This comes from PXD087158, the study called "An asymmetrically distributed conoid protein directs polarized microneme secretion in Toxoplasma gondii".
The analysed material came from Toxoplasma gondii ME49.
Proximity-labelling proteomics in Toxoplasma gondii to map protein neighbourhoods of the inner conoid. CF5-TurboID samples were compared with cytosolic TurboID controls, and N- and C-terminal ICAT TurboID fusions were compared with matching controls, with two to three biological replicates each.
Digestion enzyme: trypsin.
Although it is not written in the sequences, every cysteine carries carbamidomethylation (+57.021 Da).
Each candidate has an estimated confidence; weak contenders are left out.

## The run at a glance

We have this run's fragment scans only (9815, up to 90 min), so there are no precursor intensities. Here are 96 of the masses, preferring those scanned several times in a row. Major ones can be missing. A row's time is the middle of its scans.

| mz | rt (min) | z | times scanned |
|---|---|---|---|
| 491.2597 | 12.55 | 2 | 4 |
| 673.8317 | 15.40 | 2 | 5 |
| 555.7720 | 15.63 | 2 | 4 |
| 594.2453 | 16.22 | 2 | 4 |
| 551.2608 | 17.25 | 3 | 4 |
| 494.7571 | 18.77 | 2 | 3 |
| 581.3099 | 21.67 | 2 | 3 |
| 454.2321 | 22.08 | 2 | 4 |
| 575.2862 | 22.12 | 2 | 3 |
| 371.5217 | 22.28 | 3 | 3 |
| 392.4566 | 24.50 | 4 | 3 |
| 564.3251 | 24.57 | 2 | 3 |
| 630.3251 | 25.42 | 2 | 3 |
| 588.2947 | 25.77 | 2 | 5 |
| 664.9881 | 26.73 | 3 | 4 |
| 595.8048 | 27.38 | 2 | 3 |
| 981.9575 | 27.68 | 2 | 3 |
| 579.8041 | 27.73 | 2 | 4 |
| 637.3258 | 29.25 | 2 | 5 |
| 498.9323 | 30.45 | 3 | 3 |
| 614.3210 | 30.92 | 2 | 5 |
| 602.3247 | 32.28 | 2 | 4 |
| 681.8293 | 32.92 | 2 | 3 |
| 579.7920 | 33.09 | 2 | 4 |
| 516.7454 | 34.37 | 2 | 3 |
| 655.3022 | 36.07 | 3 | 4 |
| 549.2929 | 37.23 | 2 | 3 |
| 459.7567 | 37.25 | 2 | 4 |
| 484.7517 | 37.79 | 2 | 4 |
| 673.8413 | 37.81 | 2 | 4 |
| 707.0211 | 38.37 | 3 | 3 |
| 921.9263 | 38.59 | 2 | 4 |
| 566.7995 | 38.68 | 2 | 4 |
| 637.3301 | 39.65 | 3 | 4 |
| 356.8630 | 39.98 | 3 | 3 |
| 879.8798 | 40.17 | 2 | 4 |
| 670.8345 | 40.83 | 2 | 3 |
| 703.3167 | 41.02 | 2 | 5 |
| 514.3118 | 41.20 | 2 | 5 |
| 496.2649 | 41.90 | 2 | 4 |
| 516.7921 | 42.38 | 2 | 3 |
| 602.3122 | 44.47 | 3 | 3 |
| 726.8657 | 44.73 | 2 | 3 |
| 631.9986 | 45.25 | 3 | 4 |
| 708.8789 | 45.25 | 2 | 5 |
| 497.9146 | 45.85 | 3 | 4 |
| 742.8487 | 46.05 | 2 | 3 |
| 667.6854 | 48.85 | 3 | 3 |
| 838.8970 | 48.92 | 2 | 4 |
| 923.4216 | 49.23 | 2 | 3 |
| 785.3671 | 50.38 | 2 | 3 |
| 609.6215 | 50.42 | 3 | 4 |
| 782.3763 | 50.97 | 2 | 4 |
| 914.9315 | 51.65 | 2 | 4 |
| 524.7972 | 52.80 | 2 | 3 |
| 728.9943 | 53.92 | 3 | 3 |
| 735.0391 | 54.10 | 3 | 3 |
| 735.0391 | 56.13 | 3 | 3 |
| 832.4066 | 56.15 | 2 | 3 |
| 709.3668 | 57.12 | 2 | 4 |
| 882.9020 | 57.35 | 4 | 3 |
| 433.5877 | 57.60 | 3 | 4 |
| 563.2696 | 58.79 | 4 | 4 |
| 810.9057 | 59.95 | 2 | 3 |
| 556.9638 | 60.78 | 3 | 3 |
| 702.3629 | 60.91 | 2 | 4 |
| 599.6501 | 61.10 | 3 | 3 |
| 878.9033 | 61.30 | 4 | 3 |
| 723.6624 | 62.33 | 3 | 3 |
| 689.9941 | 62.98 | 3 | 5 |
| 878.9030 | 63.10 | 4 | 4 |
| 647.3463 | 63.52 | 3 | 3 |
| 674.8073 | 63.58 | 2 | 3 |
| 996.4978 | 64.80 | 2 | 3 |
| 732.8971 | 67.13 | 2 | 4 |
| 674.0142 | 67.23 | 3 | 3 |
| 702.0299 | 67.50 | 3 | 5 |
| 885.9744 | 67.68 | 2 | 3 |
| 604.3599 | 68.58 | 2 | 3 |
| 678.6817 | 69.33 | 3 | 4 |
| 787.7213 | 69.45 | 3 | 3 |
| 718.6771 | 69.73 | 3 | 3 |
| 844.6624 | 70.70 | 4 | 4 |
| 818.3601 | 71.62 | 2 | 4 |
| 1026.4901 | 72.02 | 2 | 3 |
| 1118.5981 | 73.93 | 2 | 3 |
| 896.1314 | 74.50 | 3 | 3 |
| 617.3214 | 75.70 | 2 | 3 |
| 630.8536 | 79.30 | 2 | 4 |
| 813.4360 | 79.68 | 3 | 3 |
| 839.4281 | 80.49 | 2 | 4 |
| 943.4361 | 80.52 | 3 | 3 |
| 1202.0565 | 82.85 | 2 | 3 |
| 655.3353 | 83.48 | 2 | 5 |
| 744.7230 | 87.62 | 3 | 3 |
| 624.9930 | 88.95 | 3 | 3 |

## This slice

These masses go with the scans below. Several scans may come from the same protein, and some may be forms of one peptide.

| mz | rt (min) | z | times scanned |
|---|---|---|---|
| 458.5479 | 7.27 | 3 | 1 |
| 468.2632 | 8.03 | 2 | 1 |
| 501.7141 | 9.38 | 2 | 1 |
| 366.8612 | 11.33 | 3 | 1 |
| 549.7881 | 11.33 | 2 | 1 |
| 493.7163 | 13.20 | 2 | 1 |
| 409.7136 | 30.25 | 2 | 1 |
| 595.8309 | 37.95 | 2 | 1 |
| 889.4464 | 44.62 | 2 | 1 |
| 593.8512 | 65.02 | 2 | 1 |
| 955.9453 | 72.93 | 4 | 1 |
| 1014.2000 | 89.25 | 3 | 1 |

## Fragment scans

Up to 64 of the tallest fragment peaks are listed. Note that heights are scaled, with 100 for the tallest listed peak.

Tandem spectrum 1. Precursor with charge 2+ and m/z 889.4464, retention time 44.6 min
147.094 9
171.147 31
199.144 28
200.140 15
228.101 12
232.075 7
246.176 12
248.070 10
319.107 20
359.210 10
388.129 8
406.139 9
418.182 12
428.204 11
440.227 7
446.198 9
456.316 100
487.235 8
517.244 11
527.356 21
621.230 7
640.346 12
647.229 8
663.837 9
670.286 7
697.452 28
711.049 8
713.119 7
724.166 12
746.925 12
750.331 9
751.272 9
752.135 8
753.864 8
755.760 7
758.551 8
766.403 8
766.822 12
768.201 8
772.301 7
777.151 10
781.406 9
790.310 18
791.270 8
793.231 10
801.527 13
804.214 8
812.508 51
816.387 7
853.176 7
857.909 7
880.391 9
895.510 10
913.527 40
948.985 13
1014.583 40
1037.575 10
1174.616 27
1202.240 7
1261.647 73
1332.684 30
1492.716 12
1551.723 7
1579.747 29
Sequence: VVSCASCTTN[Deamidated]GLAPLVK
Confidence in the match: confident
Protein: Glyceraldehyde-3-phosphate dehydrogenase GAPDH2 (GAPDH2, A0A125YM60)
Fragment annotation:
a2+ 171.147
b2+ 199.144
int. CA 232.075
int. SC 248.070
int. SCA 319.107
int. SCAS 406.139
y4+ 456.316
b5+ 517.244
y5+ 527.356
y9+ 913.527
y10+ 1014.583
y11+ 1174.616
y12+ 1261.647
y13+ 1332.684
y14+ 1492.716
y15+ 1579.747

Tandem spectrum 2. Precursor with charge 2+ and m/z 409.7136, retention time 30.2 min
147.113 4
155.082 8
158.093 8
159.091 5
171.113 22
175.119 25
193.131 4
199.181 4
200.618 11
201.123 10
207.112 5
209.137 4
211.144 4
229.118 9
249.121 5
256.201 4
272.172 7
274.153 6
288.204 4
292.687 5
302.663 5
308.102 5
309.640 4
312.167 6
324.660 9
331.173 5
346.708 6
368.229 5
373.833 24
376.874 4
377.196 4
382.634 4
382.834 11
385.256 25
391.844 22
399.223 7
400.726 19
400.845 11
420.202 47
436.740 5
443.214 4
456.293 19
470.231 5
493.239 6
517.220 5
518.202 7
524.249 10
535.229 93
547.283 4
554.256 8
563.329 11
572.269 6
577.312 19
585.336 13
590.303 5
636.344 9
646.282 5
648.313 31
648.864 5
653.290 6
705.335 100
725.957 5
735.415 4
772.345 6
Sequence: LGIN[Deamidated]GMGR
Confidence in the match: confident
Protein: Glyceraldehyde-3-phosphate dehydrogenase GAPDH2 (GAPDH2, A0A125YM60)
Fragment annotation:
y1-NH3+ 158.093
b2+ 171.113
y1+ 175.119
int. IN[Deamidated]-CO 201.123
int. IN[Deamidated] 229.118
a3+ 256.201
y6++ 324.660
b4+ 399.223
y4+ 420.202
y5-NH3+ 518.202
y5+ 535.229
y6+ 648.313
y7+ 705.335

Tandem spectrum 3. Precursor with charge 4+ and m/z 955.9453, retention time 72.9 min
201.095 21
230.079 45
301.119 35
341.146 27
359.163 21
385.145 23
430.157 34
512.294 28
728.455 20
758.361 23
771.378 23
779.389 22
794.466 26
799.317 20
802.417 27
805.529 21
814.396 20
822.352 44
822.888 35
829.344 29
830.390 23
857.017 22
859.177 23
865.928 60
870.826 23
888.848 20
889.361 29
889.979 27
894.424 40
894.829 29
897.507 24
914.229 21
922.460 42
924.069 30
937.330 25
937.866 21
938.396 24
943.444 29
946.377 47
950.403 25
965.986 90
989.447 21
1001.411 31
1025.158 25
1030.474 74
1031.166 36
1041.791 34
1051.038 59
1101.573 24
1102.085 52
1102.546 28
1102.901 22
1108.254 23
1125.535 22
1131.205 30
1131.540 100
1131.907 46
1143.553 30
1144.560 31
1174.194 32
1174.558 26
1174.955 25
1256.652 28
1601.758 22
Sequence: GGDAESDVYEGHTDSVTGLSISASGATLLSNAMDHTVR
Confidence in the match: probable
Protein: U5 snRNP-specific protein (TGME49_310860, A0A125YQE6)
Fragment annotation:
b3+ 230.079
b5+ 430.157
y4+ 512.294
y6+ 758.361
y17++ 865.928
b18++ 889.361
y8+ 943.444
y19++ 965.986
y9+ 1030.474
y21++ 1051.038
y22++ 1101.573
y33+++ 1131.205
y33+++ M+1 1131.540
y10+ 1143.553
y10+ M+1 1144.560
y11+ 1256.652

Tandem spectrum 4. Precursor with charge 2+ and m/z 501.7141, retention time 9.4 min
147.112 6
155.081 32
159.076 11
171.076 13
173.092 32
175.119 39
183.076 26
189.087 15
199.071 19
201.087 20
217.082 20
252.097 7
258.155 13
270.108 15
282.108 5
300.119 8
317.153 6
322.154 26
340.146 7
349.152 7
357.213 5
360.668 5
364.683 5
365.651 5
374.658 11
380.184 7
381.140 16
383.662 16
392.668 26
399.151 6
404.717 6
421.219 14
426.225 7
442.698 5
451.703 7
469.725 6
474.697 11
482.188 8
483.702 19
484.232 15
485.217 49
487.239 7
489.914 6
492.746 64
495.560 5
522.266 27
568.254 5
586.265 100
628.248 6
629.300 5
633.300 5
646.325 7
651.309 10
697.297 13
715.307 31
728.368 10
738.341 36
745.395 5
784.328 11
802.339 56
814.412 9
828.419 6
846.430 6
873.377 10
Sequence: EASETYM[Oxidation]R
Confidence in the match: confident
Protein: Glyceraldehyde-3-phosphate dehydrogenase GAPDH2 (GAPDH2, A0A125YM60)
Fragment annotation:
int. AS 159.076
a2+ 173.092
y1+ 175.119
b2-H2O+ 183.076
int. SE-CO 189.087
int. SE-H2O 199.071
b2+ 201.087
int. SE 217.082
y2-CH4SO+ 258.155
b3-H2O+ 270.108
y2+ 322.154
y5-H2O++ 349.152
y6-H2O++ 392.668
b4-H2O+ 399.151
y3-CH4SO+ 421.219
y3+ 485.217
y4-CH4SO+ 522.266
y4-H2O+ 568.254
y4+ 586.265
y5-CH4SO+ 651.309
y5-H2O+ 697.297
y5+ 715.307
y6-CH4SO+ 738.341
y6-H2O+ 784.328
y6+ 802.339
y7+ 873.377

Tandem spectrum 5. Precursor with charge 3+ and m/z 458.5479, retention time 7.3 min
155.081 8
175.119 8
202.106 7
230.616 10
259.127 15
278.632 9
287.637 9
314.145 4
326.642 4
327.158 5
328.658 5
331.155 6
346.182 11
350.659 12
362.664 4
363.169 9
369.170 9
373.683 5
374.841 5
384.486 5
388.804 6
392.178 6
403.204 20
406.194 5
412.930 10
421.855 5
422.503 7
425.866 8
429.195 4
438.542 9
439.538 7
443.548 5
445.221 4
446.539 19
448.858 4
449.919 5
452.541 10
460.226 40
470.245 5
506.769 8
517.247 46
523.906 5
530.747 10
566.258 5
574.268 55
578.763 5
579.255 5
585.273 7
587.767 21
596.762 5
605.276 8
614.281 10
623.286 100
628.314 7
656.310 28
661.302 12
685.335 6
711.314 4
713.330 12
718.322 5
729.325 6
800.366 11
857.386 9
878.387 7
Sequence: GAANRGEGSGGGGGNR
Confidence in the match: confident
Protein: Vacuolar transporter chaperone complex subunit 2 (vtc2, A0A125YS36)
Fragment annotation:
y1+ 175.119
y4++ 202.106
y5++ 230.616
y6++ 259.127
y7++ 287.637
b4+ 314.145
b7++ 328.658
y8++ 331.155
y3+ 346.182
y9-H2O++ 350.659
y13+++ 392.178
y4+ 403.204
b10++ 429.195
y15+++ 439.538
prec-H2O+++ 452.541
y5+ 460.226
b5+ 470.245
y6+ 517.247
y12++ 530.747
y7+ 574.268
y13-H2O++ 578.763
y13-NH3++ 579.255
y13++ 587.767
y14-H2O++ 614.281
y14++ 623.286
a7+ 628.314
b7+ 656.310
y8+ 661.302
a8+ 685.335
b8+ 713.330
y9+ 718.322
b9+ 800.366
b10+ 857.386

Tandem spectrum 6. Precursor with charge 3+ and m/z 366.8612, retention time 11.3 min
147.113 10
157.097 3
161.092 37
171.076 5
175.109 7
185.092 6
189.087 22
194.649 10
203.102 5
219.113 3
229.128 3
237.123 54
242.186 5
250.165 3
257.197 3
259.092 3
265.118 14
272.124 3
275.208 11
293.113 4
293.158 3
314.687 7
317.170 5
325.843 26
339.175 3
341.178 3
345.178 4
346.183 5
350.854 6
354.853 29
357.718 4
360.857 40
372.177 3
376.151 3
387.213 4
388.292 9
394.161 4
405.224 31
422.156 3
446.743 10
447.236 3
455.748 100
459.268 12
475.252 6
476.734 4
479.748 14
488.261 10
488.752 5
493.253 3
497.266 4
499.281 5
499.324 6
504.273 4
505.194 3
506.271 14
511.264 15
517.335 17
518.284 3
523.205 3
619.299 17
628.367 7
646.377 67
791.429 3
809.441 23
Sequence: STTYEEIKK
Confidence in the match: confident
Protein: Glyceraldehyde-3-phosphate dehydrogenase GAPDH2 (GAPDH2, A0A125YM60)
Fragment annotation:
y1+ 147.113
a2+ 161.092
b2-H2O+ 171.076
int. TT-CO 175.109
int. TT-H2O 185.092
b2+ 189.087
y3++ 194.649
int. TT 203.102
int. TY-CO 237.123
int. IK 242.186
y4-H2O++ 250.165
y2-H2O+ 257.197
int. EE 259.092
int. TY 265.118
b3-H2O+ 272.124
y2+ 275.208
int. YE 293.113
y5-H2O++ 314.687
prec-H2O+++ 360.857
int. EEI 372.177
int. TYE-H2O 376.151
y3+ 388.292
int. TYE 394.161
y6++ 405.224
int. YEE 422.156
y7-H2O++ 446.743
y7-NH3++ 447.236
y7++ 455.748
b8++ 476.734
y8-H2O++ 497.266
y4-H2O+ 499.324
y8++ 506.271
y4+ 517.335
int. TYEE 523.205
y5-H2O+ 628.367
y5+ 646.377
y6-H2O+ 791.429
y6+ 809.441

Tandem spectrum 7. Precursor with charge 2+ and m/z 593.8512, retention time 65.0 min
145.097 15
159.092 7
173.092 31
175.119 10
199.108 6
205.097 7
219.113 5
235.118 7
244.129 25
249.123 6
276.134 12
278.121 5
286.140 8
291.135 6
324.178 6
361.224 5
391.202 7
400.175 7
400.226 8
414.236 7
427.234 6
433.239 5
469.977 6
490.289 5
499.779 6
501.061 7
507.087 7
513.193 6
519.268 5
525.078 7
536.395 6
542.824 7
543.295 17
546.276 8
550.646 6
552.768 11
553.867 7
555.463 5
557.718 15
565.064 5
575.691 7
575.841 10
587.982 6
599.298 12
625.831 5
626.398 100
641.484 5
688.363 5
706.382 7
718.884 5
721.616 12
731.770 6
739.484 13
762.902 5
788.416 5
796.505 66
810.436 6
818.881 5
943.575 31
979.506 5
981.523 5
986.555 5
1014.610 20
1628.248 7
Sequence: TAAFGLPILQR
Confidence in the match: confident
Protein: DEAD/DEAH box helicase family protein (TGME49_279330, A0A125YT38)
Fragment annotation:
a2+ 145.097
b2+ 173.092
y1+ 175.119
int. FG 205.097
int. AF 219.113
b3+ 244.129
int. AFG 276.134
b4+ 391.202
b6-H2O+ 543.295
y5+ 626.398
y6+ 739.484
y7+ 796.505
y8+ 943.575
y9+ 1014.610

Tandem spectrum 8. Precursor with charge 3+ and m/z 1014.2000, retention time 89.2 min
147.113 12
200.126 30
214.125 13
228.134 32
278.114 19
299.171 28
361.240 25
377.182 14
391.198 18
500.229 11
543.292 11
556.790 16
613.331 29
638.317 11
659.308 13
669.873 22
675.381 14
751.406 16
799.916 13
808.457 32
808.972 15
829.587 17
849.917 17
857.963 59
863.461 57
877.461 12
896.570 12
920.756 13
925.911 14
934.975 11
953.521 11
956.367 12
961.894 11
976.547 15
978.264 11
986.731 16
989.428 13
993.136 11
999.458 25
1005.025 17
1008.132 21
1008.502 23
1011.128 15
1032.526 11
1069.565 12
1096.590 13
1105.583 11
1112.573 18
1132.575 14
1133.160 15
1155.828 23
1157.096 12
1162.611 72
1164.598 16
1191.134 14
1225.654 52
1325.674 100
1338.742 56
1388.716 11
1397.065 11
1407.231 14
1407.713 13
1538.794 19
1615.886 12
Sequence: NIASAGVDRDILIYNVYGEISTWQTLK with an M+1 precursor
Confidence in the match: confident
Protein: U5 snRNP-specific protein (TGME49_310860, A0A125YQE6)
Fragment annotation:
y1+ 147.113
b2+ 228.134
int. YN 278.114
b3+ 299.171
y3+ 361.240
int. YNV 377.182
int. IYN 391.198
b11++ 556.790
b7+ 613.331
b13++ 669.873
y5+ 675.381
b14++ 751.406
b15-NH3++ 799.916
b16++ 857.963
y7+ 863.461
y8+ 976.547
b19++ 1032.526
y18-H2O++ 1069.565
y9+ 1105.583
b11+ 1112.573
b21++ 1132.575
y10+ 1162.611
b12+ 1225.654
y11+ 1325.674
b13+ 1338.742
y12-NH3+ 1407.713
y13+ 1538.794

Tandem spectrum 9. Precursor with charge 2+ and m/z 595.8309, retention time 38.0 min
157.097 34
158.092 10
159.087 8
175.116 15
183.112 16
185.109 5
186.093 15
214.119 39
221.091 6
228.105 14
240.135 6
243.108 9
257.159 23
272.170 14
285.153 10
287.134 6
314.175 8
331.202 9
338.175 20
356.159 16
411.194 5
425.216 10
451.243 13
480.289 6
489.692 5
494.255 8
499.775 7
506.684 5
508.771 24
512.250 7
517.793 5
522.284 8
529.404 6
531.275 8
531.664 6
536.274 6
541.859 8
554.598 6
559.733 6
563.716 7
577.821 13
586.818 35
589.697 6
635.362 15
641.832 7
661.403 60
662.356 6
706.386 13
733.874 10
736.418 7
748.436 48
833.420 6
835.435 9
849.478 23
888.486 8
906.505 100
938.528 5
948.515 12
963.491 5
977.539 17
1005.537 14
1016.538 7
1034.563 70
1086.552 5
Sequence: GVGAGTSPLLYR
Confidence in the match: confident
Protein: U5 snRNP-specific protein (TGME49_310860, A0A125YQE6)
Fragment annotation:
b2+ 157.097
y1-NH3+ 158.092
y1+ 175.116
b3+ 214.119
a4+ 257.159
b4+ 285.153
int. GAGT 287.134
b6-H2O+ 425.216
b7-H2O+ 512.250
prec-H2O++ 586.818
y5+ 661.403
y6+ 748.436
y7+ 849.478
y8-H2O+ 888.486
y8+ 906.505
y9+ 977.539
b11+ 1016.538
y10+ 1034.563

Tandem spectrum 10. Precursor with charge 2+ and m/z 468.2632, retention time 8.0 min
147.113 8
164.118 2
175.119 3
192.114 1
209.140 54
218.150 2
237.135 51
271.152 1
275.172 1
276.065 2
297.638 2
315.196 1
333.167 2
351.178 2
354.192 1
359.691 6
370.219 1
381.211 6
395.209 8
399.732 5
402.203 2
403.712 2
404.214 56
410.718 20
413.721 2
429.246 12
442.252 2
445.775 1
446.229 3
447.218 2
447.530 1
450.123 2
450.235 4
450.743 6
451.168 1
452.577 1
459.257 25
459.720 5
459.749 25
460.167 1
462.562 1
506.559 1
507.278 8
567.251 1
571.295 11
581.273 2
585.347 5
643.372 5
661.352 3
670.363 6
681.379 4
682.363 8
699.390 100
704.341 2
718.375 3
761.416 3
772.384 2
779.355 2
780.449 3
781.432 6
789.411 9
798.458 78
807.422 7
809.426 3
Sequence: HVNRPGGAK
Confidence in the match: confident
Protein: Glyceraldehyde-3-phosphate dehydrogenase GAPDH2 (GAPDH2, A0A125YM60)
Fragment annotation:
y1+ 147.113
a2+ 209.140
y2+ 218.150
b2+ 237.135
int. NR 271.152
y3+ 275.172
b3-H2O+ 333.167
b3+ 351.178
b7++ 359.691
int. VNR 370.219
b8++ 395.209
y8++ 399.732
y5+ 429.246
prec-H2O++ 459.257
prec-NH3++ 459.749
b4+ 507.278
y6+ 585.347
b6+ 661.352
y7-NH3+ 682.363
y7+ 699.390
b7+ 718.375
a8+ 761.416
b8-NH3+ 772.384
y8-NH3+ 781.432
b8+ 789.411
y8+ 798.458

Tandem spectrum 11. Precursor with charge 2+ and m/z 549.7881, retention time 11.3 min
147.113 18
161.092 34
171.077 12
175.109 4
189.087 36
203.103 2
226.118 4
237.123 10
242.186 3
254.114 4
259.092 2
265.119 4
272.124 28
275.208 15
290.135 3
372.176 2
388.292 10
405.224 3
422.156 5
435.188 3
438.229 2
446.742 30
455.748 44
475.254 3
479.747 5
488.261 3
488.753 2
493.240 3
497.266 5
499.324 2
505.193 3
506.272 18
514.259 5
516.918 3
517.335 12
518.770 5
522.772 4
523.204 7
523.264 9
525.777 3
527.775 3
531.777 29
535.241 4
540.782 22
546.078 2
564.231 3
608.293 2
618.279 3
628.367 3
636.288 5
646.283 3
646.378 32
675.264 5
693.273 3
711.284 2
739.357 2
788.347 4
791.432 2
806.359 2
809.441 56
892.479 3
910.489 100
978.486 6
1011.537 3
The same neutral mass as scan 6, at another charge and at about the same time. Recurring here: scan 6's y2+, y3+, y4+, y5+, y6+, y6++, y7++ and y8++.
Sequence: STTYEEIKK
Confidence in the match: confident
Protein: Glyceraldehyde-3-phosphate dehydrogenase GAPDH2 (GAPDH2, A0A125YM60)
Fragment annotation:
y1+ 147.113
a2+ 161.092
b2-H2O+ 171.077
int. TT-CO 175.109
b2+ 189.087
int. TT 203.103
int. TY-CO 237.123
int. IK 242.186
int. EE 259.092
int. TY 265.119
b3-H2O+ 272.124
y2+ 275.208
b3+ 290.135
int. EEI 372.176
y3+ 388.292
y6++ 405.224
int. YEE 422.156
b4-H2O+ 435.188
y7-H2O++ 446.742
y7++ 455.748
y8-H2O++ 497.266
y4-H2O+ 499.324
y8++ 506.272
y4+ 517.335
int. TYEE 523.204
int. YEEI 535.241
prec-H2O++ 540.782
b5-H2O+ 564.231
y5-H2O+ 628.367
y5+ 646.378
b6-H2O+ 693.273
b6+ 711.284
y6-H2O+ 791.432
b7-H2O+ 806.359
y6+ 809.441
y7-H2O+ 892.479
y7+ 910.489
y8+ 1011.537

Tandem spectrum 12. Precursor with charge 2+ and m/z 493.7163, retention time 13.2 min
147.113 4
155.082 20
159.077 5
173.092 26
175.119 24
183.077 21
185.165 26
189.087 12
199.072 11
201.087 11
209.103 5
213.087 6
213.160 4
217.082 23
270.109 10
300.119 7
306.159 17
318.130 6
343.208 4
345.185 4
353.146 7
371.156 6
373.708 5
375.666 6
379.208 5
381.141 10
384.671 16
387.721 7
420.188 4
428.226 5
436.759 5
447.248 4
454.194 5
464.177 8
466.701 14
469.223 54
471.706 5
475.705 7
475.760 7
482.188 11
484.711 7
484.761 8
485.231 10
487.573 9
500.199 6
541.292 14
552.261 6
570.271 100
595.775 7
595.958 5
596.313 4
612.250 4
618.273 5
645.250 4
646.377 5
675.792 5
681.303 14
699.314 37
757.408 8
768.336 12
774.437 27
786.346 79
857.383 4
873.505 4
Relative to scan 4, the neutral mass is about 16.00 Da lighter. Recurring here: scan 4's b2+ and y1+. Shifted by that mass: scan 4's y2+ to 306.159, y3+ to 469.223, y4+ to 570.271, y5+ to 699.314, y6+ to 786.346.
Sequence: EASETYMR
Confidence in the match: confident
Protein: Glyceraldehyde-3-phosphate dehydrogenase GAPDH2 (GAPDH2, A0A125YM60)
Fragment annotation:
int. AS 159.077
a2+ 173.092
y1+ 175.119
b2-H2O+ 183.077
int. SE-CO 189.087
int. SE-H2O 199.072
b2+ 201.087
int. SE 217.082
b3-H2O+ 270.109
int. SET-H2O 300.119
y2+ 306.159
int. SET 318.130
y6-H2O++ 384.671
y7-H2O++ 420.188
y3+ 469.223
prec-H2O++ 484.711
b5-H2O+ 500.199
y4-H2O+ 552.261
y4+ 570.271
y5-H2O+ 681.303
y5+ 699.314
y6-H2O+ 768.336
y6+ 786.346
y7+ 857.383

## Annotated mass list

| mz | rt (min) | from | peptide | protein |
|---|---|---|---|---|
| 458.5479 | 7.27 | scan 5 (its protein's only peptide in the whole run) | GAANRGEGSGGGGGNR | vtc2 (rests on one peptide) |
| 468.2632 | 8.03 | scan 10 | HVNRPGGAK | GAPDH2 |
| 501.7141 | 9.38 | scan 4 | EASETYM[Oxidation]R | GAPDH2 |
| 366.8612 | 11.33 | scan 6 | STTYEEIKK | GAPDH2 |
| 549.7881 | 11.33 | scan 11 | STTYEEIKK | GAPDH2 |
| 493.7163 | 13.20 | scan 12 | EASETYMR | GAPDH2 |
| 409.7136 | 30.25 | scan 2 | LGIN[Deamidated]GMGR | GAPDH2 |
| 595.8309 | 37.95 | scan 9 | GVGAGTSPLLYR | U5 snRNP-specific protein (A0A125YQE6) |
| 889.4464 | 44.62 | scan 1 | VVSCASCTTN[Deamidated]GLAPLVK | GAPDH2 |
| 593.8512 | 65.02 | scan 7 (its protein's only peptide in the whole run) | TAAFGLPILQR | DEAD/DEAH box helicase family protein (A0A125YT38) (rests on one peptide) |
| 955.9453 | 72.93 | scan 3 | GGDAESDVYEGHTDSVTGLSISASGATLLSNAMDHTVR | U5 snRNP-specific protein (A0A125YQE6) |
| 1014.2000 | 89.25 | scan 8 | NIASAGVDRDILIYNVYGEISTWQTLK with an M+1 precursor | U5 snRNP-specific protein (A0A125YQE6) |

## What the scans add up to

- Scans 1, 2, 4, 6, 10, 11 and 12: 5 peptides of Glyceraldehyde-3-phosphate dehydrogenase GAPDH2 (GAPDH2, A0A125YM60). These scans cover residues 648-655, 752-760, 792-808, 898-906 and 910-917 of its 995 residues.
- Scans 3, 8 and 9: 3 peptides of U5 snRNP-specific protein (TGME49_310860, A0A125YQE6). These scans cover residues 65-91, 221-258 and 321-332 of its 367 residues.